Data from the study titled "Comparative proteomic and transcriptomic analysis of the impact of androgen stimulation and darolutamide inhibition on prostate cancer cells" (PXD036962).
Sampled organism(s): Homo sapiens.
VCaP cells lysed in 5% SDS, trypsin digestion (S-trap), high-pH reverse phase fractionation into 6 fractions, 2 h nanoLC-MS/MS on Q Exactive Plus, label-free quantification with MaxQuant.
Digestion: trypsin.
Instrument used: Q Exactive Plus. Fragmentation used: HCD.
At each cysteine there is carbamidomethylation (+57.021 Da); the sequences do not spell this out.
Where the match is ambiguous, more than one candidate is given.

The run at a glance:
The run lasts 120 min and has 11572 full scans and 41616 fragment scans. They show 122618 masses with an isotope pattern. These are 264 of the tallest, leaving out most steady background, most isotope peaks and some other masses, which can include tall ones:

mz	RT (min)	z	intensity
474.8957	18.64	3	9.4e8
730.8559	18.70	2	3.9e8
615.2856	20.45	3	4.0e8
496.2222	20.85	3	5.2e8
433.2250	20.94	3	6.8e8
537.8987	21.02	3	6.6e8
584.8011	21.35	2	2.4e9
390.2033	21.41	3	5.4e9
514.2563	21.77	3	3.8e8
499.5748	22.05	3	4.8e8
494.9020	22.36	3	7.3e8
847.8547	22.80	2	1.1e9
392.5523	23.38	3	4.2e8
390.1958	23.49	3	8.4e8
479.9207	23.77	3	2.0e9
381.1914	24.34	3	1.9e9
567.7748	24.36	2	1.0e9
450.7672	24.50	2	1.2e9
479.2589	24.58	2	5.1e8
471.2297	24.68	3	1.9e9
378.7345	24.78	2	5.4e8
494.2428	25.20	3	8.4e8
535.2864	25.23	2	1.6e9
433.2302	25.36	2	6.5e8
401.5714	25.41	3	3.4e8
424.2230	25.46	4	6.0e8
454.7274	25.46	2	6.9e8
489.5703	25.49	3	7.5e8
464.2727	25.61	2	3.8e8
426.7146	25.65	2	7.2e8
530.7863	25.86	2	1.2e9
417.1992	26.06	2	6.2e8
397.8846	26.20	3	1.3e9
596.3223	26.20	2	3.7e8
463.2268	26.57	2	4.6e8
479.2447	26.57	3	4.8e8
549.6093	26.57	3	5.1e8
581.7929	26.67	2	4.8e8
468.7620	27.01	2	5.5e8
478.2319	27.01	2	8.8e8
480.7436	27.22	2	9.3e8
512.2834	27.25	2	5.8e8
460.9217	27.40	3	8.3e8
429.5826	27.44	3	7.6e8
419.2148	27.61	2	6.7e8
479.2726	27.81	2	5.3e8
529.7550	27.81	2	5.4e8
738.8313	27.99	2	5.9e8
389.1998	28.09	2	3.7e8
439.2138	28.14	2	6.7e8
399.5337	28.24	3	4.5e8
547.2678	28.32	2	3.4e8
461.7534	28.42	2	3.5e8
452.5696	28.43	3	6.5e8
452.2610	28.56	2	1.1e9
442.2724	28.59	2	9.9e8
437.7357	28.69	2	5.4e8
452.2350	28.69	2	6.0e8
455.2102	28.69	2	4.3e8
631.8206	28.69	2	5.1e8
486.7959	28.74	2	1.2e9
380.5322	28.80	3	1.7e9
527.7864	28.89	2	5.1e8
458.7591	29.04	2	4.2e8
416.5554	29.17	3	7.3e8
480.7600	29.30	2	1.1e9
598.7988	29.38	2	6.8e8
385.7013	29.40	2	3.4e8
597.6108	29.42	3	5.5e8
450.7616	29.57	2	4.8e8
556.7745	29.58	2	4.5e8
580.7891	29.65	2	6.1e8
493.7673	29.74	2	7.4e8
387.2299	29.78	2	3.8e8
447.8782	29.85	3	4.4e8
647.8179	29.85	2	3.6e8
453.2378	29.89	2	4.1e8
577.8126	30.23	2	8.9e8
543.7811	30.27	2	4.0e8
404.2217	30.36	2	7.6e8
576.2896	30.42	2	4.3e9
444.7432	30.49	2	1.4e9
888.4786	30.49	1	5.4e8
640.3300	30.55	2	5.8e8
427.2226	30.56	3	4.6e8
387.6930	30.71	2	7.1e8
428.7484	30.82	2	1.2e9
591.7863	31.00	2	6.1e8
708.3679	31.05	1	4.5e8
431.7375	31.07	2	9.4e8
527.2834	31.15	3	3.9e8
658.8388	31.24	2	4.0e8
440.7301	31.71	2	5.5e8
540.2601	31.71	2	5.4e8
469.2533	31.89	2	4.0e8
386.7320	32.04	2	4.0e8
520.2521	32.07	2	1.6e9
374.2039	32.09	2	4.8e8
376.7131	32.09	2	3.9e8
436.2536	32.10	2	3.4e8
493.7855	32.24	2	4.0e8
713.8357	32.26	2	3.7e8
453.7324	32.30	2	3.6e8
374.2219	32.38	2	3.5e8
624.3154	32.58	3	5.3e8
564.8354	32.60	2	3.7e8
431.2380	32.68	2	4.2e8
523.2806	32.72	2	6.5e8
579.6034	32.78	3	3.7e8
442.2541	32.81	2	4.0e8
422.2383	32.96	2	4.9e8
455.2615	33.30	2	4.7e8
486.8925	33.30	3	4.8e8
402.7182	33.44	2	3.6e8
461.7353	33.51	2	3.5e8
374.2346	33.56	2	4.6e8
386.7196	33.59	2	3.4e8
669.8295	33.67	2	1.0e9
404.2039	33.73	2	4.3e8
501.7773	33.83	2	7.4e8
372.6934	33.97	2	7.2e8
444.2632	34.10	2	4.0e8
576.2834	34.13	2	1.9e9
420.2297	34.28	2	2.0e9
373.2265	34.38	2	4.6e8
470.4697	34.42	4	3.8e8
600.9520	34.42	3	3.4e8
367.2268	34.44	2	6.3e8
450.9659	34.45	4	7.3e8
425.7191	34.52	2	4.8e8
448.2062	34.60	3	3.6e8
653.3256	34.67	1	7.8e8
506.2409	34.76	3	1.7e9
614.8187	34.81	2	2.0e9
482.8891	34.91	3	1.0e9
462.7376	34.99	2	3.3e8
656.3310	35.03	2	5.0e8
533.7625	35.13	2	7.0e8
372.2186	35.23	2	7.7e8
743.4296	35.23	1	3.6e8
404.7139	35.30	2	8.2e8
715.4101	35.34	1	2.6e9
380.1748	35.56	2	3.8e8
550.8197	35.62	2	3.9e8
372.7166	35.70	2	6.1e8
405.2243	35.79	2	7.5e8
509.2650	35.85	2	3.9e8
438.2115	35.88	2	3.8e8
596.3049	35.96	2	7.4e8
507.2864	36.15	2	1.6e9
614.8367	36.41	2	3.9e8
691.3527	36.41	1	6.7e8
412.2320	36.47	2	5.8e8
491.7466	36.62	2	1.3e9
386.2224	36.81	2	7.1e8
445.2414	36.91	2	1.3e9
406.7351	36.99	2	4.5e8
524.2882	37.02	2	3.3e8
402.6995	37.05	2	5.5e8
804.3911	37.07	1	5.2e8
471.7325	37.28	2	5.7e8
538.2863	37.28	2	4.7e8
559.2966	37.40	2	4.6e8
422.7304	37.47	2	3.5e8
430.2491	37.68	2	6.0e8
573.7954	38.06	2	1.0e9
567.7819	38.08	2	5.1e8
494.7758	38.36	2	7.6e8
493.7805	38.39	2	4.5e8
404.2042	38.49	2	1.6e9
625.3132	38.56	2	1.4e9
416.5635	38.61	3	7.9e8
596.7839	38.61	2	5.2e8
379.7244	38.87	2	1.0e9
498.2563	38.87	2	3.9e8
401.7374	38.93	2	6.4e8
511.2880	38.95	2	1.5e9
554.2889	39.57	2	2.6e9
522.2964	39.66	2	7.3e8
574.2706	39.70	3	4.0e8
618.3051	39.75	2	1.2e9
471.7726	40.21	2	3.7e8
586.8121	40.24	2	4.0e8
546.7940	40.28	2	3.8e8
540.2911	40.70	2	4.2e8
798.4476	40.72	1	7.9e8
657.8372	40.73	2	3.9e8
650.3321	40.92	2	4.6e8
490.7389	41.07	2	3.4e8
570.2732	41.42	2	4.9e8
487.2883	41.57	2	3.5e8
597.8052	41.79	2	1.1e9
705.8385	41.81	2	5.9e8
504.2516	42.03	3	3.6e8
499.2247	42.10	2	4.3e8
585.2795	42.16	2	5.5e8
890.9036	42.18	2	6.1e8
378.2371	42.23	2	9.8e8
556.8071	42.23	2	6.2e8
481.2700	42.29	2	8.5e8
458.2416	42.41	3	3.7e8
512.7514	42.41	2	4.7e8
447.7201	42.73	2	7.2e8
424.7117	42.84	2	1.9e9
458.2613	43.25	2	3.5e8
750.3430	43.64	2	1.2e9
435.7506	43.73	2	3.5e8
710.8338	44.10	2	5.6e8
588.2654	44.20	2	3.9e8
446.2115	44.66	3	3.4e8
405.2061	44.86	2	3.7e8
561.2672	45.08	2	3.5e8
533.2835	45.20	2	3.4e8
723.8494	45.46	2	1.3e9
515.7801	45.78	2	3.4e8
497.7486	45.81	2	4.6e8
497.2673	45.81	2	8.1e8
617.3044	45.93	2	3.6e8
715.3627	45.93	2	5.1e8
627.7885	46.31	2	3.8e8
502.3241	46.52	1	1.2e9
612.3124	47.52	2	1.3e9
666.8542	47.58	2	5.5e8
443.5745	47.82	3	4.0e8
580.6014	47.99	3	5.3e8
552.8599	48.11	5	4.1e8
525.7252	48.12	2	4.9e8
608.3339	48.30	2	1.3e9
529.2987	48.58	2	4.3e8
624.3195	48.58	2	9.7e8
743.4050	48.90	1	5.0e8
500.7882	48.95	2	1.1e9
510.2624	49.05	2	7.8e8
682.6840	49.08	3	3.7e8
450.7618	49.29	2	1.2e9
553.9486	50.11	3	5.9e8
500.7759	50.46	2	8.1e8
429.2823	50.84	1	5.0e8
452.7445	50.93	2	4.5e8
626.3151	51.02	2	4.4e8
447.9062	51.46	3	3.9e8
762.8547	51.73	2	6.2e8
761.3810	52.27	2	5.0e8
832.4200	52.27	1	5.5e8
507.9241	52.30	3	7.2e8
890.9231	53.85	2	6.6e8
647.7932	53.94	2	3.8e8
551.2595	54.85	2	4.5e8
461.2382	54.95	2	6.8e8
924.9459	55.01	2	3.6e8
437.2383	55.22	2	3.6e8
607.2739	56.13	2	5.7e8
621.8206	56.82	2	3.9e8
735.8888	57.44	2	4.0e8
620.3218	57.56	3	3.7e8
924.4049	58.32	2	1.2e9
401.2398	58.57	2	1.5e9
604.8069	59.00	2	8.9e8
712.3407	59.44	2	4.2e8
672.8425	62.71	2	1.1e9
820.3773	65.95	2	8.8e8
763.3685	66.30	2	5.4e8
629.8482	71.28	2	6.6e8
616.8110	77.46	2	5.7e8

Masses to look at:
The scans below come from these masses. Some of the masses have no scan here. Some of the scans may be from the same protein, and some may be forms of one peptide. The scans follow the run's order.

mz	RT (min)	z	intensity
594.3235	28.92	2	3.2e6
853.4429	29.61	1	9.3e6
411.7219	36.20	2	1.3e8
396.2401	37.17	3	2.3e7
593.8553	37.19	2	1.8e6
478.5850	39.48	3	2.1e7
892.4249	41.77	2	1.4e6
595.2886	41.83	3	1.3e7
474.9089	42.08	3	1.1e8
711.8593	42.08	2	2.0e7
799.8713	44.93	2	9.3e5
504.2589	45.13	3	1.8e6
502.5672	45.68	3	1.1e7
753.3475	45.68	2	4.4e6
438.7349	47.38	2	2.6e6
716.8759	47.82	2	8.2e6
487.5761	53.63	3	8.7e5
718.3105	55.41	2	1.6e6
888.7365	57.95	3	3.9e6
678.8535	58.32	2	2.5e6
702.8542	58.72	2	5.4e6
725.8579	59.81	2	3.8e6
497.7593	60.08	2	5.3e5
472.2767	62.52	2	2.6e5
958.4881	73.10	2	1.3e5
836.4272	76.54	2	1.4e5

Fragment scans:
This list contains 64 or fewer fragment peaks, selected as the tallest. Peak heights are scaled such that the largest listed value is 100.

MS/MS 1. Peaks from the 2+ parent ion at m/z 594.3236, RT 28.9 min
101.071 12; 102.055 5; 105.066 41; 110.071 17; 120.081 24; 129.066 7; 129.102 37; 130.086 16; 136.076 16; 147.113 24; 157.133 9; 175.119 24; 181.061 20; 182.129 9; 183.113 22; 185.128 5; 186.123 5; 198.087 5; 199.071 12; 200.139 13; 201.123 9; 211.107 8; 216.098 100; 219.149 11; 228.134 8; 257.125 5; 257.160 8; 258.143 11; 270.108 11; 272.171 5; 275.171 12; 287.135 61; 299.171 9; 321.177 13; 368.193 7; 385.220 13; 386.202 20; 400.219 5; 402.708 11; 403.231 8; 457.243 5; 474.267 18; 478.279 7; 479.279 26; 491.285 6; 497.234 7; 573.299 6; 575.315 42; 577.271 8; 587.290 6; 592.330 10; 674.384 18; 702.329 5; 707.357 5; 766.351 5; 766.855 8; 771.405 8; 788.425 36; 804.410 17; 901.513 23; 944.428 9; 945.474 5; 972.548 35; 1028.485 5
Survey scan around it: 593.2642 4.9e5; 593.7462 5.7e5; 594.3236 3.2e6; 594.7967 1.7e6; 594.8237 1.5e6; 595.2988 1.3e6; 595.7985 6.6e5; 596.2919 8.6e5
Assignment: SQALNVTAQQK
Assignment confidence: 0.99
Protein: Zinc finger protein 639 (ZNF639, Q9UID6)
Peak annotations:
m/z 216.098: b2
m/z 287.135: b3
m/z 575.315: y5
m/z 129.102: y1-H2O
m/z 788.425: y7
m/z 972.548: y9
m/z 147.113: y1
m/z 901.513: y8
m/z 183.113: int. VT-H2O
m/z 386.202: y3-NH3
m/z 474.267: y4
m/z 674.384: y6
m/z 130.086: y1-NH3
m/z 385.220: y3-H2O
m/z 200.139: int. LN-CO
m/z 101.071: imm Q
m/z 275.171: y2
m/z 199.071: b2-NH3
m/z 270.108: b3-NH3
m/z 258.143: y2-NH3
m/z 299.171: int. ALN
m/z 201.123: int. VT
m/z 157.133: int. AL-CO
m/z 403.231: y3
m/z 257.160: y2-H2O
m/z 228.134: int. LN
m/z 771.405: y7-NH3
m/z 497.234: b5-NH3
m/z 400.219: b4
m/z 185.128: int. AL
m/z 257.125: int. QQ
m/z 198.087: b2-H2O
m/z 457.243: y4-NH3

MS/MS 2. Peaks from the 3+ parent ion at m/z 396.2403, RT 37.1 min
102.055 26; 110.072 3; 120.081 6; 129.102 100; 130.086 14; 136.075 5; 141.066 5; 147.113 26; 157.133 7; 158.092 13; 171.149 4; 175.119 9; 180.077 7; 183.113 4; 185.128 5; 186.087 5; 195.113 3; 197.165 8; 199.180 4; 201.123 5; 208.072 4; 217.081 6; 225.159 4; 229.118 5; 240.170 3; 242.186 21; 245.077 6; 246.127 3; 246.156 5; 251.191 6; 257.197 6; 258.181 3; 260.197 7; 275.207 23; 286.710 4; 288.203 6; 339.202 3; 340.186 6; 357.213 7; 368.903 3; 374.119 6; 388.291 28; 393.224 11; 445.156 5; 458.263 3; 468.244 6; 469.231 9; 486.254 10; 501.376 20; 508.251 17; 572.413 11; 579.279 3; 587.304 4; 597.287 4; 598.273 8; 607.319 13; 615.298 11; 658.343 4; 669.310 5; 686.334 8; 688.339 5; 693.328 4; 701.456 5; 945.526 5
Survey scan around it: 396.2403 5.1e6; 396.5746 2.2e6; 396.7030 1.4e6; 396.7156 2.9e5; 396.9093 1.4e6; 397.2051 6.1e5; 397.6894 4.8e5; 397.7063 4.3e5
Assignment: KLDEEALLKK
Assignment confidence: 0.99
Protein: U4/U6.U5 tri-snRNP-associated protein 1 (SART1, O43290)
Peak annotations:
m/z 129.102: y1-H2O
m/z 388.291: y3
m/z 147.113: y1
m/z 102.055: imm E
m/z 275.207: y2
m/z 242.186: b2
m/z 501.376: y4
m/z 130.086: y1-NH3
m/z 572.413: y5
m/z 615.298: b5
m/z 486.254: b4
m/z 469.231: b4-NH3
m/z 686.334: b6
m/z 598.273: b5-NH3
m/z 157.133: int. AL-CO
m/z 357.213: b3
m/z 245.077: int. DE
m/z 217.081: int. DE-CO
m/z 374.119: int. DEE
m/z 468.244: b4-H2O
m/z 340.186: b3-NH3
m/z 251.191: y4(2+)
m/z 257.197: y2-H2O
m/z 229.118: int. LD
m/z 201.123: int. LD-CO
m/z 669.310: b6-NH3
m/z 445.156: int. DEEA
m/z 701.456: y6
m/z 945.526: y8
m/z 185.128: int. AL
m/z 286.710: y5(2+)
m/z 225.159: b2-NH3
m/z 597.287: b5-H2O
m/z 658.343: a6
m/z 587.304: a5
m/z 458.263: a4
m/z 339.202: b3-H2O
m/z 258.181: y2-NH3

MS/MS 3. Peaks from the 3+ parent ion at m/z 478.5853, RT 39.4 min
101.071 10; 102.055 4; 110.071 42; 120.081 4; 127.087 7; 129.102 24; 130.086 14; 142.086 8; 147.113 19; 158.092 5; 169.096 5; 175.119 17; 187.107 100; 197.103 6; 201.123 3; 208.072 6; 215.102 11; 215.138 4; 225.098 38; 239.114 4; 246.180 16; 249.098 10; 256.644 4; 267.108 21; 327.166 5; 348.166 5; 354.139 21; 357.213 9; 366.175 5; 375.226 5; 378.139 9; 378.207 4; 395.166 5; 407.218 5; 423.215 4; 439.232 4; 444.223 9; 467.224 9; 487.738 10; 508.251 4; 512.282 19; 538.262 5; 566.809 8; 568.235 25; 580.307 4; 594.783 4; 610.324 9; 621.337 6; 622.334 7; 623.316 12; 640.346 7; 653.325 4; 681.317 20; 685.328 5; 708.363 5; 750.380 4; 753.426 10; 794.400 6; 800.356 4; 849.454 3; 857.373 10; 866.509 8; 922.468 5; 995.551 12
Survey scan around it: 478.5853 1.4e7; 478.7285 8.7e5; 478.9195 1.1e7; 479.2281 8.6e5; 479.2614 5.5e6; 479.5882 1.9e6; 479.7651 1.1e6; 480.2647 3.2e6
Assignment: DVSHEIIQHEVK
Assignment confidence: 0.99
Protein: E3 ubiquitin-protein ligase RBBP6 (RBBP6, Q7Z6E9)
Peak annotations:
m/z 187.107: a2
m/z 110.071: imm H
m/z 225.098: int. SH
m/z 568.235: b5
m/z 129.102: y1-H2O
m/z 267.108: int. HE
m/z 354.139: int. SHE
m/z 681.317: b6
m/z 512.282: y4
m/z 147.113: y1
m/z 246.180: y2
m/z 130.086: y1-NH3
m/z 623.316: y5-NH3
m/z 995.551: y8
m/z 215.102: b2
m/z 753.426: y6
m/z 249.098: int. HE-H2O
m/z 101.071: imm Q
m/z 610.324: y10(2+)
m/z 467.224: int. SHEI
m/z 357.213: y3-H2O
m/z 866.509: y7
m/z 566.809: y9(2+)
m/z 640.346: y5
m/z 622.334: y5-H2O
m/z 197.103: int. SH-CO
m/z 794.400: b7
m/z 348.166: int. HEV-H2O
m/z 922.468: b8
m/z 366.175: int. HEV
m/z 375.226: y3
m/z 395.166: int. QHE
m/z 407.218: y10(3+)
m/z 508.251: int. IQHE
m/z 239.114: int. HE-CO
m/z 102.055: imm E
m/z 594.783: b10(2+)
m/z 378.207: y9(3+)
m/z 653.325: a6
m/z 256.644: y4(2+)

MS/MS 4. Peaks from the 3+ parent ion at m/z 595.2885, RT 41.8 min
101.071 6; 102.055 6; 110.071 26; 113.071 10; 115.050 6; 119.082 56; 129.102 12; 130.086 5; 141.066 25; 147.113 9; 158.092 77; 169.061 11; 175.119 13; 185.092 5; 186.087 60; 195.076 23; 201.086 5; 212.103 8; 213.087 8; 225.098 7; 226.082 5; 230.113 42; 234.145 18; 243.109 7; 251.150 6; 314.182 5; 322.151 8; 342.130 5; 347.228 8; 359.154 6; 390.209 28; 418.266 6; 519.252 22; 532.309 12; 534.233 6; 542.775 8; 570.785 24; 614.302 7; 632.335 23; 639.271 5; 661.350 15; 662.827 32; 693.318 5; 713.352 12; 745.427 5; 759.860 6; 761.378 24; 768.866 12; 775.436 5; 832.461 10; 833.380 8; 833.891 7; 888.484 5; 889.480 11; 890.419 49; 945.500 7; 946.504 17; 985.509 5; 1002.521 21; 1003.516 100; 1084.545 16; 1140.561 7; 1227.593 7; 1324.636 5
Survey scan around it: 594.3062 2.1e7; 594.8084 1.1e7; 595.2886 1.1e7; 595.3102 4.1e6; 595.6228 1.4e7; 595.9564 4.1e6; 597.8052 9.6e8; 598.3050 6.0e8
Assignment: TQETPSHLEELEGSAR
Assignment confidence: 0.99
Protein: Tandem C2 domains nuclear protein (TC2N, Q8N9U0)
Peak annotations:
m/z 158.092: y1-NH3
m/z 890.419: y8
m/z 230.113: b2
m/z 662.827: y12(2+)
m/z 390.209: y4
m/z 110.071: imm H
m/z 761.378: y7
m/z 570.785: y10(2+)
m/z 632.335: y6
m/z 519.252: y5
m/z 175.119: y1
m/z 768.866: y14-H2O(2+)
m/z 713.352: y13(2+)
m/z 213.087: b2-NH3
m/z 322.151: int. PSH
m/z 212.103: b2-H2O
m/z 1227.593: y11
m/z 1140.561: y10
m/z 614.302: y11(2+)
m/z 225.098: int. SH
m/z 251.150: int. HL
m/z 102.055: imm E
m/z 101.071: imm Q
m/z 359.154: b3
m/z 1324.636: y12
m/z 185.092: int. PS
m/z 693.318: int. PSHLEE
m/z 342.130: b3-NH3
Probable co-eluting peptide: NAGGGGLENALSK [z=2] - y1 147.113, b2 186.087, y2 234.145, b3 243.109, y3 347.228, y4 418.266, y5 532.309, y6 661.350, y10 945.500, y11 1002.521

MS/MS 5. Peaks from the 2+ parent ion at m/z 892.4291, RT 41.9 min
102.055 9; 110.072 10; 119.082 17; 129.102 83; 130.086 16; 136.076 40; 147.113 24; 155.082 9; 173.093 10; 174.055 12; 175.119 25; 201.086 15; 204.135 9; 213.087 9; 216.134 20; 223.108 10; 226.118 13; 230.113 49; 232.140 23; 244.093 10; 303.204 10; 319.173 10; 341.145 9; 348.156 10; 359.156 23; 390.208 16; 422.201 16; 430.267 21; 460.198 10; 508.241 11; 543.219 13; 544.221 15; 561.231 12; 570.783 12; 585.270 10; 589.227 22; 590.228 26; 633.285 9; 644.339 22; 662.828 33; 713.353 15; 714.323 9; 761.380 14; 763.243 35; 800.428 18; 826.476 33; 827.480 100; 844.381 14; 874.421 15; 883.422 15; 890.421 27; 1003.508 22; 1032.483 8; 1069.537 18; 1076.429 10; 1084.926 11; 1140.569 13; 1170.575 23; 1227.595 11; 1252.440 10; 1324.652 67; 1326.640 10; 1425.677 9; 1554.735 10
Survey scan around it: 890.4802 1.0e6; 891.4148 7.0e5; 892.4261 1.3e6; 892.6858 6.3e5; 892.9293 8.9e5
Same neutral mass as scan 4, in a different charge state and at about the same time. Shared peaks include that scan's y7, y8, y10, y10(2+), y11, y12, y12(2+) and y13(2+).
Assignment: TQETPSHLEELEGSAR
Assignment confidence: 0.99
Protein: Tandem C2 domains nuclear protein (TC2N, Q8N9U0)
Peak annotations:
m/z 1324.652: y12
m/z 230.113: b2
m/z 662.828: y12(2+)
m/z 890.421: y8
m/z 175.119: y1
m/z 359.156: b3
m/z 1003.508: y9
m/z 390.208: y4
m/z 883.422: precursor-H2O(2+)
m/z 713.353: y13(2+)
m/z 761.380: y7
m/z 1140.569: y10
m/z 570.783: y10(2+)
m/z 1227.595: y11
m/z 110.072: imm H
m/z 1554.735: y14
m/z 460.198: b4
m/z 213.087: b2-NH3
m/z 102.055: imm E
m/z 341.145: b3-H2O
Probable co-eluting peptide: GAEAANVTGPDGVPVEGSR [z=2] - y3 319.173, y6 644.339, y8 800.428, y12 1170.575

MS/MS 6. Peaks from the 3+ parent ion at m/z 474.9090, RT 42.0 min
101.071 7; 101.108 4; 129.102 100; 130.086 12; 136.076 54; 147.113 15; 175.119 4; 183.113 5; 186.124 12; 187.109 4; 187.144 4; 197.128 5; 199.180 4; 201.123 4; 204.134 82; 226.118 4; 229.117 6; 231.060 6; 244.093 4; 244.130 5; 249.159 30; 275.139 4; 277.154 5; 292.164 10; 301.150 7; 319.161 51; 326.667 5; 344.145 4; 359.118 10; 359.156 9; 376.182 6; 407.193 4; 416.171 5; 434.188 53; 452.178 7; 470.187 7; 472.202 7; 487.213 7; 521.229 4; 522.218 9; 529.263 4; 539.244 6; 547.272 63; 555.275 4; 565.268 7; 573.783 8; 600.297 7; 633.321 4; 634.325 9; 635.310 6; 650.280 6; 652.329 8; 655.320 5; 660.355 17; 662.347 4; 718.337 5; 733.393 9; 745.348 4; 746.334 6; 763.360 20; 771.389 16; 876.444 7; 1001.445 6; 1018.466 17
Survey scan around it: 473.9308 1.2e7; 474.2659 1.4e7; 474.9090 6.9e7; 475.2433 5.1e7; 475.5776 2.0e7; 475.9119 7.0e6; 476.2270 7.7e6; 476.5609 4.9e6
Assignment: LYKDDQLLDDGK
Assignment confidence: 0.99
Protein: Elongin-B (ELOB, Q15370)
Peak annotations:
m/z 129.102: y1-H2O
m/z 204.134: y2
m/z 547.272: y5
m/z 136.076: imm Y
m/z 434.188: y4
m/z 319.161: y3
m/z 249.159: a2
m/z 763.360: b6
m/z 660.355: y6
m/z 1018.466: y9
m/z 771.389: y7-NH3
m/z 147.113: y1
m/z 186.124: y2-H2O
m/z 130.086: y1-NH3
m/z 292.164: int. YK
m/z 359.118: int. DDQ
m/z 522.218: int. YKDD
m/z 359.156: int. KDD
m/z 573.783: y10(2+)
m/z 101.071: imm Q
m/z 472.202: int. DDQL
m/z 876.444: b7
m/z 487.213: int. KDDQ
m/z 565.268: y10-NH3(2+)
m/z 301.150: y3-H2O
m/z 1001.445: y9-NH3
m/z 231.060: int. DD
m/z 229.117: int. LD
m/z 746.334: b6-NH3
m/z 277.154: b2
m/z 655.320: y11(2+)
m/z 244.130: int. KD
m/z 344.145: int. LDD
m/z 407.193: int. YKD
m/z 244.093: int. DQ
m/z 187.109: y2-NH3
m/z 101.108: imm K
m/z 201.123: int. LD-CO
m/z 745.348: b6-H2O
m/z 529.263: y5-H2O

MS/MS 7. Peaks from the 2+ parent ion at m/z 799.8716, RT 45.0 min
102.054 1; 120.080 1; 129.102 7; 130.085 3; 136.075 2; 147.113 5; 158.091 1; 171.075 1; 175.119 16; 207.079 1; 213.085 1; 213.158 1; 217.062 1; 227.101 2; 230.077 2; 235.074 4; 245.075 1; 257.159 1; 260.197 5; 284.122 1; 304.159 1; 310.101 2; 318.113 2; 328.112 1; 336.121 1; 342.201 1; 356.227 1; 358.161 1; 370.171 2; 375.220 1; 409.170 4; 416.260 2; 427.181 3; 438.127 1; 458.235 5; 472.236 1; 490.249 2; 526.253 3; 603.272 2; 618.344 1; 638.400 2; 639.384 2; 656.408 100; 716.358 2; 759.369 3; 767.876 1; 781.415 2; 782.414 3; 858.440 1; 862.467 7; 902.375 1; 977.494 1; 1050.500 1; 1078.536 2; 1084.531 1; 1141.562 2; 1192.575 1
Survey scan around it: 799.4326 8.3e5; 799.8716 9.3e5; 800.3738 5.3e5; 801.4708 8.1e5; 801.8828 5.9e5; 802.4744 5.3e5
Assignment: M[Oxidation]STANTDPFKDDLK
Assignment confidence: 0.99
Protein: Gamma-tubulin complex component 2 (TUBGCP2, Q9BSJ2)
Peak annotations:
m/z 862.467: y7
m/z 129.102: y1-H2O
m/z 147.113: y1
m/z 260.197: y2
m/z 235.074: b2
m/z 130.085: y1-NH3
m/z 318.113: b3-H2O
m/z 490.249: y4
m/z 1078.536: y9
m/z 120.080: imm F
m/z 767.876: precursor-CH4SO(2+)
m/z 1192.575: y10
m/z 336.121: b3
m/z 977.494: y8
m/z 618.344: y5
m/z 472.236: y4-H2O
m/z 217.062: b2-H2O
m/z 207.079: a2
m/z 375.220: y3
m/z 171.075: b2-CH4SO

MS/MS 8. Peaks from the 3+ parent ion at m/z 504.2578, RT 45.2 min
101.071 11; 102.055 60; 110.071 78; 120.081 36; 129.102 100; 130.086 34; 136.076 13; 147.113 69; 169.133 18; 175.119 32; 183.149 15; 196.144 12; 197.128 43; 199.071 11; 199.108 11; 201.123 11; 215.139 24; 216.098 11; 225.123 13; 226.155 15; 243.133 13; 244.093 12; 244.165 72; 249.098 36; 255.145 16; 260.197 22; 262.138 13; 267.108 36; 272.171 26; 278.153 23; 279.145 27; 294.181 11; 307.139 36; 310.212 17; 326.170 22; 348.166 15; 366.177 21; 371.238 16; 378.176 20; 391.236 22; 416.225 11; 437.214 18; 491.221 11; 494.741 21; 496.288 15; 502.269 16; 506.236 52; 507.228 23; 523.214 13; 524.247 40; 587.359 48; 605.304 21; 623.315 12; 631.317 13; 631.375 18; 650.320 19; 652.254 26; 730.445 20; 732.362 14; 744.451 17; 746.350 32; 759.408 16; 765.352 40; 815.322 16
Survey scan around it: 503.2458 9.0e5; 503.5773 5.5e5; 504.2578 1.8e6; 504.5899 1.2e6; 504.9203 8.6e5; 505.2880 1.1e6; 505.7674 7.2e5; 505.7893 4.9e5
Assignment: HEVASVEGDPVIMK
Assignment confidence: 0.99
Protein: Nondiscriminating glutamyl-tRNA synthetase EARS2, mitochondrial (EARS2, Q5JPH6)
Peak annotations:
m/z 129.102: y1-H2O
m/z 110.071: imm H
m/z 147.113: y1
m/z 102.055: imm E
m/z 506.236: b5-H2O
m/z 587.359: y5
m/z 524.247: b5
m/z 249.098: b2-H2O
m/z 267.108: b2
m/z 130.086: y1-NH3
m/z 278.153: y2
m/z 391.236: y3
m/z 605.304: b6-H2O
m/z 366.177: b3
m/z 437.214: b4
m/z 310.212: int. PVI
m/z 759.408: y7
m/z 348.166: b3-H2O
m/z 623.315: b6
m/z 294.181: y5(2+)

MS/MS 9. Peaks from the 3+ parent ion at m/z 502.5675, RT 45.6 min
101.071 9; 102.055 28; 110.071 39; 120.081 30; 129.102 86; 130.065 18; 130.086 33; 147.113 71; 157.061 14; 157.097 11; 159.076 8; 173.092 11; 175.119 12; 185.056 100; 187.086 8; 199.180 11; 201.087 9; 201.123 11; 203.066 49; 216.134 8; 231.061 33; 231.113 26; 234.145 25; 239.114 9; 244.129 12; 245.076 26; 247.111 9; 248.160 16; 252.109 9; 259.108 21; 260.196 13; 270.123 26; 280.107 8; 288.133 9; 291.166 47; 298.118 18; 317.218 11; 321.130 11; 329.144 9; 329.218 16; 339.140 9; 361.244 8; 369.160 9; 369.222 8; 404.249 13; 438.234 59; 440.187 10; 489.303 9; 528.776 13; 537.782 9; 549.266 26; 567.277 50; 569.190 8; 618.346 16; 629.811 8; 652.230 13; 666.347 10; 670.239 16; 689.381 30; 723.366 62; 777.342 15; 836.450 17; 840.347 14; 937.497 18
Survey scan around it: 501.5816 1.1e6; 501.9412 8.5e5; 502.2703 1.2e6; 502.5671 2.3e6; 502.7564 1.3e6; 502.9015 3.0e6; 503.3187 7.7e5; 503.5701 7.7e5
Assignment: DDSNHTIGVEFGSK
Assignment confidence: 0.99
Protein: Ras-related protein Rab-4A (RAB4A, P20338)
Peak annotations:
m/z 129.102: y1-H2O
m/z 147.113: y1
m/z 723.366: y7
m/z 438.234: y4
m/z 567.277: y5
m/z 203.066: a2
m/z 291.166: y3
m/z 110.071: imm H
m/z 130.086: y1-NH3
m/z 231.061: b2
m/z 120.081: imm F
m/z 102.055: imm E
m/z 549.266: y5-H2O
m/z 234.145: y2
m/z 937.497: y9
m/z 836.450: y8
m/z 670.239: b6
m/z 840.347: b8
m/z 528.776: y10-H2O(2+)
m/z 652.230: b6-H2O
m/z 157.097: int. GV
m/z 321.130: int. SNH-H2O
m/z 440.187: int. SNHT
m/z 666.347: y6
m/z 537.782: y10(2+)
m/z 252.109: int. NH
m/z 239.114: int. HT
m/z 339.140: int. SNH
m/z 569.190: b5
m/z 216.134: y2-H2O
m/z 629.811: y12-NH3(2+)

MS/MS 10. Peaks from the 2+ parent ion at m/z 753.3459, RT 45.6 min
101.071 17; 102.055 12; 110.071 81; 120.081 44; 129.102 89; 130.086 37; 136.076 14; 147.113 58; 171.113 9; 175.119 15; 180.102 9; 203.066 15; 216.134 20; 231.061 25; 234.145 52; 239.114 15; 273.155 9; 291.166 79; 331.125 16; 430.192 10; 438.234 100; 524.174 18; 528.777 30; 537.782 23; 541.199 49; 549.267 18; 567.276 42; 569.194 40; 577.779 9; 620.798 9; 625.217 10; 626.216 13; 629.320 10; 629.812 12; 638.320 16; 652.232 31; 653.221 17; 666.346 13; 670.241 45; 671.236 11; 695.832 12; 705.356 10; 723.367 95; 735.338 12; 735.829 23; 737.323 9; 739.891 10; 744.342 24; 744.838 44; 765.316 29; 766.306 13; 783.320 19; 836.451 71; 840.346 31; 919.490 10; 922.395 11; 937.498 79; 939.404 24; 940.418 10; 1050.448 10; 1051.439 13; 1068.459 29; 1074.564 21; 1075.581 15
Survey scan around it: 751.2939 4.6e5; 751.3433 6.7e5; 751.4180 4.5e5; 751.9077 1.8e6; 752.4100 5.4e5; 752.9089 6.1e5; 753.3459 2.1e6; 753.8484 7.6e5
The same neutral mass as scan 9, at another charge and at about the same time. Recurring here: scan 9's y3, y4, y5, y6, y7, y8, y9 and y10(2+).
Assignment: DDSNHTIGVEFGSK
Assignment confidence: 0.99
Protein: Ras-related protein Rab-4A (RAB4A, P20338)
Peak annotations:
m/z 438.234: y4
m/z 723.367: y7
m/z 129.102: y1-H2O
m/z 110.071: imm H
m/z 291.166: y3
m/z 937.498: y9
m/z 836.451: y8
m/z 147.113: y1
m/z 234.145: y2
m/z 541.199: a5
m/z 670.241: b6
m/z 744.838: precursor-NH3(2+)
m/z 120.081: imm F
m/z 567.276: y5
m/z 569.194: b5
m/z 130.086: y1-NH3
m/z 652.232: b6-H2O
m/z 840.346: b8
m/z 528.777: y10-H2O(2+)
m/z 1068.459: b10
m/z 765.316: b7-H2O
m/z 231.061: b2
m/z 744.342: precursor-H2O(2+)
m/z 537.782: y10(2+)
m/z 1074.564: y10
m/z 216.134: y2-H2O
m/z 783.320: b7
m/z 549.267: y5-H2O
m/z 653.221: b6-NH3
m/z 638.320: y12(2+)
m/z 239.114: int. HT
m/z 203.066: a2
m/z 666.346: y6
m/z 766.306: b7-NH3
m/z 1051.439: b10-NH3
m/z 102.055: imm E
m/z 629.812: y12-NH3(2+)
m/z 695.832: y13(2+)
m/z 922.395: b9-NH3
m/z 919.490: y9-H2O
m/z 1050.448: b10-H2O
m/z 629.320: y12-H2O(2+)
m/z 705.356: y7-H2O
m/z 273.155: y3-H2O
m/z 171.113: int. IG

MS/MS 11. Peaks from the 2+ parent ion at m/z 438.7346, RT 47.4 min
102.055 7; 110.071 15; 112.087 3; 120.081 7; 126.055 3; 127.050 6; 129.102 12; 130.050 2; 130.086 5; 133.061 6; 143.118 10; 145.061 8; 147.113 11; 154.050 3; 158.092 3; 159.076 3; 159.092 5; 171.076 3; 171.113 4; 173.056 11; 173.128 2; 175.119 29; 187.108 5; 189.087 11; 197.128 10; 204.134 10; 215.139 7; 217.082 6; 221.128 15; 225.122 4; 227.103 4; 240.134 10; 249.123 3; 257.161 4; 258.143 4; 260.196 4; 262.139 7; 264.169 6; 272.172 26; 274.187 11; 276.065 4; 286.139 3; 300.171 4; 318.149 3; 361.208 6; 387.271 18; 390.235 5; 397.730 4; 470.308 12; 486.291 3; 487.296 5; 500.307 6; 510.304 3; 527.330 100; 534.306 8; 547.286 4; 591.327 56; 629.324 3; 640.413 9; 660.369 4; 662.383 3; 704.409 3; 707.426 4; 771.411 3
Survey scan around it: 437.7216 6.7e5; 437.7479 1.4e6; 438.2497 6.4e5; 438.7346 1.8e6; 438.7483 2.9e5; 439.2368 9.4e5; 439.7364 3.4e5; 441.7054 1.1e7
Assignment: DGLGM[Oxidation]IVR
Assignment confidence: 0.99
Protein: Multiple PDZ domain protein (MPDZ, O75970)
Peak annotations:
m/z 527.330: y5-CH4SO
m/z 591.327: y5
m/z 175.119: y1
m/z 387.271: y3
m/z 470.308: y4-CH4SO
m/z 274.187: y2
m/z 173.056: b2
m/z 640.413: y6-CH4SO
m/z 145.061: a2
m/z 534.306: y4
m/z 257.161: y2-NH3
m/z 258.143: a3
m/z 704.409: y6
m/z 158.092: y1-NH3
m/z 286.139: b3
m/z 318.149: int. LGM[Oxidation]
m/z 112.087: imm R-NH3

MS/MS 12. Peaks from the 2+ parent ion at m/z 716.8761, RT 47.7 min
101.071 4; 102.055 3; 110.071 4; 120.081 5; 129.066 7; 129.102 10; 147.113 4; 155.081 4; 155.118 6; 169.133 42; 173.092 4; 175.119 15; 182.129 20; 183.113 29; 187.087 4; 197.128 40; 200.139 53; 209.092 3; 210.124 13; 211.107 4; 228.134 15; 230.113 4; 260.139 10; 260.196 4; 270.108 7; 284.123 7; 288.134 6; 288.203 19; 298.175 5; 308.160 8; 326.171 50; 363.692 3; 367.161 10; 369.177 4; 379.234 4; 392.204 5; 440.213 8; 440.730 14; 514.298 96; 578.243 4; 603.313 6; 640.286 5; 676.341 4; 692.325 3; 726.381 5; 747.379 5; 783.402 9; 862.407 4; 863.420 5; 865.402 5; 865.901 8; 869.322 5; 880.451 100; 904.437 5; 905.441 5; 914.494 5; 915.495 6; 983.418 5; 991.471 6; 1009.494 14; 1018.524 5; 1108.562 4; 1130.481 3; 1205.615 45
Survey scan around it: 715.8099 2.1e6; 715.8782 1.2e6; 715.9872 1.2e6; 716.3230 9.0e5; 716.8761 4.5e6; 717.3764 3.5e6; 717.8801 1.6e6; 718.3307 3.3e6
Assignment: QVPVEPGPDPELR
Assignment confidence: 0.99
Protein: Reduced folate transporter (SLC19A1, P41440)
Peak annotations:
m/z 880.451: y8
m/z 514.298: y4
m/z 200.139: a2
m/z 326.171: int. PVE
m/z 1205.615: y11
m/z 169.133: int. VP-CO
m/z 197.128: int. VP
m/z 288.203: y2
m/z 228.134: b2
m/z 175.119: y1
m/z 440.730: y8(2+)
m/z 1009.494: y9
m/z 210.124: b2-H2O
m/z 367.161: int. PGPD
m/z 783.402: y7
m/z 308.160: b3-NH3
m/z 270.108: int. GPD
m/z 284.123: int. EPG
m/z 603.313: y11(2+)
m/z 392.204: y7(2+)
m/z 726.381: y6
m/z 863.420: y8-NH3
m/z 155.081: int. PG
m/z 1108.562: y10
m/z 211.107: b2-NH3
m/z 101.071: a1
m/z 363.692: y6(2+)
m/z 102.055: imm E

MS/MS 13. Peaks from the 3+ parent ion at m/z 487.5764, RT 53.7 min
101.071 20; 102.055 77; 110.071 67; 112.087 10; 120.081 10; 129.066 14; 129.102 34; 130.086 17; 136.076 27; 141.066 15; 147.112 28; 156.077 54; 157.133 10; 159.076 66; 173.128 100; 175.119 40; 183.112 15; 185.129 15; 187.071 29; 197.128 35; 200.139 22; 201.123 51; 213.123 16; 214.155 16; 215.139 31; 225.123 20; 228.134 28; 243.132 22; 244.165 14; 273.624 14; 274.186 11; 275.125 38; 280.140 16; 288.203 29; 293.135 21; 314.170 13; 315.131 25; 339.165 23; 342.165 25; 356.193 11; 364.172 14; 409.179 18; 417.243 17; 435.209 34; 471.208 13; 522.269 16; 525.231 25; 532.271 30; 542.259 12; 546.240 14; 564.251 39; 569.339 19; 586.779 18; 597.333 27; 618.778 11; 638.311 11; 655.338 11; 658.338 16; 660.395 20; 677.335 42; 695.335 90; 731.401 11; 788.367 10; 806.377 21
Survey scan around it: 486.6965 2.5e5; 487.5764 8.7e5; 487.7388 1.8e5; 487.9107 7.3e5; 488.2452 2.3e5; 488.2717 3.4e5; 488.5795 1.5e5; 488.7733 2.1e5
Assignment: N[Deamidated]AQLNIELEAAHH
Assignment confidence: 0.99
Protein: Nicotinamide phosphoribosyltransferase (NAMPT, P43490)
Peak annotations:
m/z 102.055: imm E
m/z 110.071: imm H
m/z 159.076: a2
m/z 156.077: y1
m/z 677.335: y6
m/z 564.251: y5
m/z 275.125: y2-H2O
m/z 435.209: y4
m/z 187.071: b2
m/z 315.131: b3
m/z 525.231: b5-NH3
m/z 293.135: y2
m/z 806.377: y7
m/z 101.071: imm Q
m/z 280.140: int. AAH
m/z 546.240: y5-H2O
m/z 364.172: y3
m/z 273.624: y5-H2O(2+)
m/z 314.170: int. LEA
m/z 542.259: b5
m/z 655.338: b6
m/z 356.193: int. QLN
m/z 638.311: b6-NH3
m/z 788.367: y7-H2O

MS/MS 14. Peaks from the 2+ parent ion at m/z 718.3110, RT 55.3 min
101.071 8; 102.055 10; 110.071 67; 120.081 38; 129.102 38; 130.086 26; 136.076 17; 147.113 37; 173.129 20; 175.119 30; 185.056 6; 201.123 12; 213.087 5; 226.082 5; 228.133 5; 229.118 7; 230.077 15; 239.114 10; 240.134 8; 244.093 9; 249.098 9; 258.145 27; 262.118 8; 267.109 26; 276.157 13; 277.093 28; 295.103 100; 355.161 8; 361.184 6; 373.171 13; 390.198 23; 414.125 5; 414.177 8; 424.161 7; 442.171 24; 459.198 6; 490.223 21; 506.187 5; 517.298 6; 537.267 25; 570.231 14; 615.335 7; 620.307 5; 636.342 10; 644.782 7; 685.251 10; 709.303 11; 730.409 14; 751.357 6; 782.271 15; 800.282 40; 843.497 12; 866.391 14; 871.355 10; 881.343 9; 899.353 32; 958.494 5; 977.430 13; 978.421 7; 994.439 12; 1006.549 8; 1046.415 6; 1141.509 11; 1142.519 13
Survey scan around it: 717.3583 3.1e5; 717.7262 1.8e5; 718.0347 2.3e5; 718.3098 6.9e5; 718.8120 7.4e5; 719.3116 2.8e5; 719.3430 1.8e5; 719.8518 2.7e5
Assignment: [Formyl]-EHFQDDVFNEK
Assignment confidence: 0.90
Protein: Nicotinamide phosphoribosyltransferase (NAMPT, P43490)
Peak annotations:
m/z 295.103: b2
m/z 110.071: imm H
m/z 800.282: b6
m/z 120.081: imm F
m/z 129.102: y1-H2O
m/z 147.113: y1
m/z 899.353: b7
m/z 277.093: b2-H2O
m/z 258.145: y2-H2O
m/z 267.109: a2
m/z 130.086: y1-NH3
m/z 537.267: y4
m/z 442.171: b3
m/z 390.198: y3
m/z 782.271: b6-H2O
m/z 570.231: b4
m/z 866.391: y7
m/z 373.171: y3-NH3
m/z 276.157: y2
m/z 977.430: y8-NH3
m/z 1142.519: y9+i
m/z 994.439: y8
m/z 1141.509: y9
m/z 709.303: precursor-H2O(2+)
m/z 636.342: y5
m/z 685.251: b5
m/z 102.055: imm E
m/z 871.355: a7
m/z 881.343: b7-H2O
m/z 244.093: int. QD
m/z 262.118: int. FN
m/z 414.177: a3
m/z 101.071: imm Q
m/z 424.161: b3-H2O
m/z 751.357: y6
m/z 1046.415: b8
m/z 361.184: int. VFN
m/z 506.187: int. FQDD

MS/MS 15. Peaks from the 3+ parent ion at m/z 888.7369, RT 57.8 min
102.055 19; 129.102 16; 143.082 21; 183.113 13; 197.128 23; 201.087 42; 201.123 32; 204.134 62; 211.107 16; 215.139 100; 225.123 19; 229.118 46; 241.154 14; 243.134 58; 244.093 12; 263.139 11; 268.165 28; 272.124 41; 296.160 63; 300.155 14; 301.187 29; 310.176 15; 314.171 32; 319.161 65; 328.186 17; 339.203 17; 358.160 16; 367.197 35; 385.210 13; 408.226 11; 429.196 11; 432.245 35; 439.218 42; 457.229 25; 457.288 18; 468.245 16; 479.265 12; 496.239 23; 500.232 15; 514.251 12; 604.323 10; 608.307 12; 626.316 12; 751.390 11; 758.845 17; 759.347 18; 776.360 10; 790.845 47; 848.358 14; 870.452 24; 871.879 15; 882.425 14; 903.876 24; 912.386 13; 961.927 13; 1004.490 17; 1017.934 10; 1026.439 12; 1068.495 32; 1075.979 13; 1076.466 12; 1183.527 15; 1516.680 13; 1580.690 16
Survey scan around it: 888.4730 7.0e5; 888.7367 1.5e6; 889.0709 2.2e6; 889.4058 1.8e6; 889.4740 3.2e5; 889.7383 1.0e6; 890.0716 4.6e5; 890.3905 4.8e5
Assignment: ELAAEVEVQDGPNEDGEMFM[Oxidation]RPGK
Assignment confidence: 0.99
Protein: Cytochrome c1, heme protein, mitochondrial (CYC1, P08574)
Peak annotations:
m/z 215.139: a2
m/z 296.160: b3-H2O
m/z 204.134: y2
m/z 243.134: b2
m/z 790.845: y14(2+)
m/z 229.118: int. EV
m/z 201.087: int. AE
m/z 272.124: int. AAE
m/z 367.197: b4-H2O
m/z 201.123: int. EV-CO
m/z 314.171: b3
m/z 1068.495: y9
m/z 301.187: y3
m/z 457.229: int. EVEV
m/z 903.876: y16-NH3(2+)
m/z 496.239: b5-H2O
m/z 143.082: int. AA
m/z 102.055: a1
m/z 225.123: b2-H2O
m/z 759.347: y14-CH4SO(2+)+i
m/z 457.288: y4
m/z 758.845: y14-CH4SO(2+)
m/z 328.186: int. VEV
m/z 358.160: int. EVE
m/z 129.102: y1-H2O
m/z 1580.690: y14
m/z 211.107: int. EV-H2O
m/z 310.176: int. VEV-H2O
m/z 1183.527: y10
m/z 882.425: y7
m/z 848.358: y15(2+)
m/z 300.155: int. AEV
m/z 1075.979: y19(2+)
m/z 961.927: y17(2+)
m/z 912.386: y16(2+)
m/z 385.210: b4
m/z 1516.680: y14-CH4SO
m/z 514.251: b5
m/z 1026.439: y18(2+)
m/z 244.093: int. QD
m/z 751.390: y6
m/z 429.196: int. AEVE
m/z 1017.934: y18-NH3(2+)
m/z 604.323: y5

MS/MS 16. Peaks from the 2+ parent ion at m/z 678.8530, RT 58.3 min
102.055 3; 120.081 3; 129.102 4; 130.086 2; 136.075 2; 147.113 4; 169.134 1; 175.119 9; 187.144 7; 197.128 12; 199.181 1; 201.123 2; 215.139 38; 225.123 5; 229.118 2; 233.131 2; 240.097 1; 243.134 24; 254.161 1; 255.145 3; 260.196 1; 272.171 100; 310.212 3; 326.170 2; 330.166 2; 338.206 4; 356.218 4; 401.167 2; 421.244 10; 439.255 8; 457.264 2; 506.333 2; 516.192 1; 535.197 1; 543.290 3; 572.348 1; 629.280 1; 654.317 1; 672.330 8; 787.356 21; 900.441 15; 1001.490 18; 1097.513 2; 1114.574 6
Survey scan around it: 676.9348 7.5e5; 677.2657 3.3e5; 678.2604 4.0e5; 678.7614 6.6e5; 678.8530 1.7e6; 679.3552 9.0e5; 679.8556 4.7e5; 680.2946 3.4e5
Assignment: ELLTLDEK[Formyl]DPR
Assignment confidence: 0.90
Protein: Small ribosomal subunit protein uS4 (RPS9, P46781)
Peak annotations:
m/z 272.171: y2
m/z 215.139: a2
m/z 243.134: b2
m/z 787.356: y6
m/z 1001.490: y8
m/z 900.441: y7
m/z 175.119: y1
m/z 672.330: y5
m/z 439.255: b4-H2O
m/z 1114.574: y9
m/z 225.123: b2-H2O
m/z 338.206: b3-H2O
m/z 356.218: b3
m/z 255.145: y2-NH3
m/z 543.290: y4
m/z 102.055: a1
m/z 401.167: int. DEK[Formyl]
m/z 229.118: int. LD
m/z 201.123: int. LD-CO
m/z 330.166: int. TLD
m/z 457.264: b4
m/z 254.161: y2-H2O
m/z 516.192: int. DEK[Formyl]D
m/z 654.317: y5-H2O

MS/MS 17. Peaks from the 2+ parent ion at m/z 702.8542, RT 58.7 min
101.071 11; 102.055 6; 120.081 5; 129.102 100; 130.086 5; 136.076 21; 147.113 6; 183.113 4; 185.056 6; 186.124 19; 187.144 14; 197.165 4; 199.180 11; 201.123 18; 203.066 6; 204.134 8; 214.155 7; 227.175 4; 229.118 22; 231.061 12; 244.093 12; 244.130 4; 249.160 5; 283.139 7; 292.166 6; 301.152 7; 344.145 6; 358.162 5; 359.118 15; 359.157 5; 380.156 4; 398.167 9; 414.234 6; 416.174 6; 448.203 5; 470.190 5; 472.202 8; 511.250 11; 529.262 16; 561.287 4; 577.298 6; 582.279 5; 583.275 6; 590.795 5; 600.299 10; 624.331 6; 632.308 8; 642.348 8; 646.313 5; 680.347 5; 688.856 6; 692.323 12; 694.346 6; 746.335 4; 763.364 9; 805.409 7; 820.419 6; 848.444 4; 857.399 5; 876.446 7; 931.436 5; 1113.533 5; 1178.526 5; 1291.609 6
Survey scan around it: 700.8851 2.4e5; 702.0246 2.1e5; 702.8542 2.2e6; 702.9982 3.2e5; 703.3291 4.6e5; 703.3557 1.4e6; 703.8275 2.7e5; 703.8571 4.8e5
Compared with scan 6, the neutral mass is about 18.01 Da lighter. Recurring here: that scan's b6, b7, y1 and y2. Shifted by that mass, divided by the ion's charge: scan 6's y3 to 301.152, y4 to 416.174, y5 to 529.262, y6 to 642.348, y11(2+) to 646.313.
Assignment: LYKDDQLLDD[Dehydrated]GK
Assignment confidence: 0.85
Next best: another sequence or form (0.15)
Protein: Elongin-B (ELOB, Q15370)
Peak annotations:
m/z 129.102: y1-H2O
m/z 136.076: imm Y
m/z 186.124: y2-H2O
m/z 529.262: y5
m/z 359.118: int. DDQ
m/z 101.071: imm Q
m/z 511.250: y5-H2O
m/z 763.364: b6
m/z 398.167: y4-H2O
m/z 642.348: y6
m/z 472.202: int. DDQL
m/z 204.134: y2
m/z 283.139: y3-H2O
m/z 876.446: b7
m/z 301.152: y3
m/z 416.174: y4
m/z 147.113: y1
m/z 624.331: y6-H2O
m/z 1291.609: y11
m/z 694.346: precursor-NH3(2+)
m/z 646.313: y11(2+)
m/z 359.157: int. KDD
m/z 130.086: y1-NH3
m/z 249.160: a2
m/z 746.335: b6-NH3

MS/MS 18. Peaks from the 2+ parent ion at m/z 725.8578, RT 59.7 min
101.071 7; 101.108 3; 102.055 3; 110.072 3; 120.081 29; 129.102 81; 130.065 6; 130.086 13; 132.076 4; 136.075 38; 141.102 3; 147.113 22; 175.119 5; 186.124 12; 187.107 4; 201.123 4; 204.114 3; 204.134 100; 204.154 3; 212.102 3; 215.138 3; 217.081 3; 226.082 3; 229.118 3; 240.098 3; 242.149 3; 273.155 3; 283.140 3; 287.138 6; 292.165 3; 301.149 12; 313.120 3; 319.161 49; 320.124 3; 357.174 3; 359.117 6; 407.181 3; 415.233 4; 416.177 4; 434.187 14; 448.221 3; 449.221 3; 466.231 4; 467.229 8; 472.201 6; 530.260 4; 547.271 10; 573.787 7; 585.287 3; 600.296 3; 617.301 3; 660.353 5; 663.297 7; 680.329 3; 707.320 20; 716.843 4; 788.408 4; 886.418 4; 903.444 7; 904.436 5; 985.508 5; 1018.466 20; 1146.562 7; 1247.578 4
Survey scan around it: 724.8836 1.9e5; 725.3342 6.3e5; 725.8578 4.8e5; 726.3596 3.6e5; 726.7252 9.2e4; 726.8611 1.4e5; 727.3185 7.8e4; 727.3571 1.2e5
Compared with scan 6, the neutral mass is about 28.00 Da heavier. Recurring here: scan 6's y1, y2, y3, y4, y5, y6, y9 and y10(2+). Shifted by that mass: that scan's b7 to 904.436.
Assignment: [Formyl]-LYKDDQLLDDGK
Assignment confidence: 0.90
Protein: Elongin-B (ELOB, Q15370)
Peak annotations:
m/z 204.134: y2
m/z 129.102: y1-H2O
m/z 319.161: y3
m/z 136.075: imm Y
m/z 147.113: y1
m/z 1018.466: y9
m/z 434.187: y4
m/z 130.086: y1-NH3
m/z 301.149: y3-H2O
m/z 186.124: y2-H2O
m/z 547.271: y5
m/z 1146.562: y10
m/z 101.071: imm Q
m/z 573.787: y10(2+)
m/z 903.444: y8
m/z 663.297: b5
m/z 287.138: b2-H2O
m/z 359.117: int. DDQ
m/z 472.201: int. DDQL
m/z 904.436: b7
m/z 660.353: y6
m/z 716.843: precursor-H2O(2+)
m/z 788.408: y7
m/z 1247.578: b10
m/z 416.177: y4-H2O
m/z 201.123: int. LD-CO
m/z 530.260: b4-H2O
m/z 415.233: b3-H2O
m/z 187.107: y2-NH3
m/z 357.174: int. DQL
m/z 242.149: int. QL
m/z 292.165: int. YK
m/z 229.118: int. LD
m/z 101.108: imm K

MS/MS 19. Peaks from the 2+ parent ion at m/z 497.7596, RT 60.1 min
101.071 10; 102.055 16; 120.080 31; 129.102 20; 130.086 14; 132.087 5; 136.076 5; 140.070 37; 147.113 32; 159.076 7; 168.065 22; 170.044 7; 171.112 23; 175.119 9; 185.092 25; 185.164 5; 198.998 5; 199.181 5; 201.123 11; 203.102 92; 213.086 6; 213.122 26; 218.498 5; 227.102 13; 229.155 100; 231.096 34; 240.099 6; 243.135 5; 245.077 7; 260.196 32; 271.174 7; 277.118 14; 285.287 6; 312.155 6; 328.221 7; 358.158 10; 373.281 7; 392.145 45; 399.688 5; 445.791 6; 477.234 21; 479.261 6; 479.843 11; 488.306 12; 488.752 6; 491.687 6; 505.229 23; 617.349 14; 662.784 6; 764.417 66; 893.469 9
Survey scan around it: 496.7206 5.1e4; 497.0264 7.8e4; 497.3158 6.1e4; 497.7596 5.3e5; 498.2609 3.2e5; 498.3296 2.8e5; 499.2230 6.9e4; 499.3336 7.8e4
Assignment: TEFEDIIK
Assignment confidence: 0.99
Protein: UDP-glucuronosyltransferase 2B4 (UGT2B4, P06133)
Peak annotations:
m/z 203.102: a2
m/z 764.417: y6
m/z 392.145: int. FED
m/z 231.096: b2
m/z 147.113: y1
m/z 260.196: y2
m/z 120.080: imm F
m/z 505.229: int. FEDI
m/z 129.102: y1-H2O
m/z 102.055: imm E
m/z 130.086: y1-NH3
m/z 617.349: y5
m/z 488.306: y4
m/z 358.158: int. EDI
m/z 373.281: y3
m/z 488.752: precursor-H2O(2+)
m/z 213.086: b2-H2O

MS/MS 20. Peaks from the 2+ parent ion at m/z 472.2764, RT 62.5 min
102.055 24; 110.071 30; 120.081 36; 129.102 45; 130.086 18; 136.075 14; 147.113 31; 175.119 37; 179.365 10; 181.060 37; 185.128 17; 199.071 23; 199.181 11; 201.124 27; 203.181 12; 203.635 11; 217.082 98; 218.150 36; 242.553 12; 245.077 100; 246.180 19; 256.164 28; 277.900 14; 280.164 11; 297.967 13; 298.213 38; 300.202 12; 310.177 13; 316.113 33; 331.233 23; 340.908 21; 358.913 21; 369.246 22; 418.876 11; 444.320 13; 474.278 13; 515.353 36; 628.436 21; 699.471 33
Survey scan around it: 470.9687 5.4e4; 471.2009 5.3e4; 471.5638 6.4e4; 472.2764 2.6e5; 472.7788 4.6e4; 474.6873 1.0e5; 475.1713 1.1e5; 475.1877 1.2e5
Assignment: DEALAILAK
Assignment confidence: 0.99
Protein: Small subunit processome component 20 homolog (UTP20, O75691)
Peak annotations:
m/z 245.077: b2
m/z 217.082: a2
m/z 129.102: y1-H2O
m/z 298.213: int. LAI
m/z 515.353: y5
m/z 218.150: y2
m/z 699.471: y7
m/z 316.113: b3
m/z 147.113: y1
m/z 256.164: int. ALA
m/z 201.124: y2-NH3
m/z 102.055: imm E
m/z 331.233: y3
m/z 369.246: int. ALAI
m/z 628.436: y6
m/z 130.086: y1-NH3
m/z 185.128: int. AL
m/z 444.320: y4

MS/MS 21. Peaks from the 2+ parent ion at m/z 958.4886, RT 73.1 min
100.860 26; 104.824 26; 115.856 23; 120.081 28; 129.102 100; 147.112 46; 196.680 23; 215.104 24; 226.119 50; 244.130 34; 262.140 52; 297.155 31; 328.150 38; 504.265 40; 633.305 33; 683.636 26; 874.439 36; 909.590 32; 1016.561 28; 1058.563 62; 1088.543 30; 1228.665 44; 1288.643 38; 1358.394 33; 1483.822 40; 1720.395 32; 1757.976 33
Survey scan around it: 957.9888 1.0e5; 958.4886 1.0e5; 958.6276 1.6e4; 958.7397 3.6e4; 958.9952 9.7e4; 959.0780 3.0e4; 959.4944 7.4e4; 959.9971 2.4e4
Assignment: DKANEEGLALLQEEIDK via the M+1 peak
Assignment confidence: 0.98
Protein: Centromere protein Q (CENPQ, Q7L2Z9)
Peak annotations:
m/z 129.102: y1-H2O
m/z 1058.563: y9
m/z 262.140: y2
m/z 226.119: b2-H2O
m/z 147.112: y1
m/z 1228.665: y11
m/z 504.265: y4
m/z 874.439: y7
m/z 244.130: b2
m/z 633.305: y5
m/z 297.155: b3-H2O

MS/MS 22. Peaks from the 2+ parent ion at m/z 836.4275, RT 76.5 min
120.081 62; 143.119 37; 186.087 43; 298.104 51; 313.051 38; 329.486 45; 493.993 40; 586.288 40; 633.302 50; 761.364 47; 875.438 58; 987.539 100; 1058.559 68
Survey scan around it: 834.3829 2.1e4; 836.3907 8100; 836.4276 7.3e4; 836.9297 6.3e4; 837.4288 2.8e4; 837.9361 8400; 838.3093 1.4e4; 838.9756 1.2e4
Assignment: ANEEGLALLQEEIDK
Assignment confidence: 0.90
Protein: Centromere protein Q (CENPQ, Q7L2Z9)
Peak annotations:
m/z 987.539: y8
m/z 1058.559: y9
m/z 298.104: b3-NH3
m/z 633.302: y5
m/z 761.364: y6
m/z 186.087: b2

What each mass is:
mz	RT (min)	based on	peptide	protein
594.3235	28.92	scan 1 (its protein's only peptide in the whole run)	SQALNVTAQQK	ZNF639 (rests on one peptide)
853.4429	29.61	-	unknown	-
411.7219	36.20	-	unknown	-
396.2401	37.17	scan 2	KLDEEALLKK	SART1
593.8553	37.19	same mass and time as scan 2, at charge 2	KLDEEALLKK	SART1
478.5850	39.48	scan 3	DVSHEIIQHEVK	RBBP6
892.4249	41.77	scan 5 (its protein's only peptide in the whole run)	TQETPSHLEELEGSAR	TC2N (rests on one peptide)
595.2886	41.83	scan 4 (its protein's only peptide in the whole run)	TQETPSHLEELEGSAR	TC2N (rests on one peptide)
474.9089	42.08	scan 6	LYKDDQLLDDGK	ELOB
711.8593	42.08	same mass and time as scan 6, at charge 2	LYKDDQLLDDGK	ELOB
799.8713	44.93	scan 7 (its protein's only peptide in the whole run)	M[Oxidation]STANTDPFKDDLK	TUBGCP2 (rests on one peptide)
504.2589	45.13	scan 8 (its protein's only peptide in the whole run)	HEVASVEGDPVIMK	EARS2 (rests on one peptide)
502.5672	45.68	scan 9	DDSNHTIGVEFGSK	RAB4A
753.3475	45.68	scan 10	DDSNHTIGVEFGSK	RAB4A
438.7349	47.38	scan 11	DGLGM[Oxidation]IVR	MPDZ
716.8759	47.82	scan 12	QVPVEPGPDPELR	SLC19A1
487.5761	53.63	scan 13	N[Deamidated]AQLNIELEAAHH	NAMPT
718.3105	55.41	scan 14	[Formyl]-EHFQDDVFNEK	NAMPT
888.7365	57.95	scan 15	ELAAEVEVQDGPNEDGEMFM[Oxidation]RPGK	CYC1
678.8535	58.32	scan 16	ELLTLDEK[Formyl]DPR	RPS9
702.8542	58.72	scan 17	LYKDDQLLDD[Dehydrated]GK	ELOB
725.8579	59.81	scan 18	[Formyl]-LYKDDQLLDDGK	ELOB
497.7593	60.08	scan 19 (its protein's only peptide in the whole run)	TEFEDIIK	UGT2B4 (rests on one peptide)
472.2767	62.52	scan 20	DEALAILAK	UTP20
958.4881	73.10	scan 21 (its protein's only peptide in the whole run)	DKANEEGLALLQEEIDK via the M+1 peak	CENPQ (rests on one peptide)
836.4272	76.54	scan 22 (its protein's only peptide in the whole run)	ANEEGLALLQEEIDK	CENPQ (rests on one peptide)

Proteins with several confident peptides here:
- Scans 13 and 14: 2 peptides of Nicotinamide phosphoribosyltransferase (NAMPT, P43490). These scans cover residues 89-99 and 479-491 of its 491 residues.
- Scans 21 and 22: 2 peptides of Centromere protein Q (CENPQ, Q7L2Z9). These scans cover residues 148-164 of its 268 residues.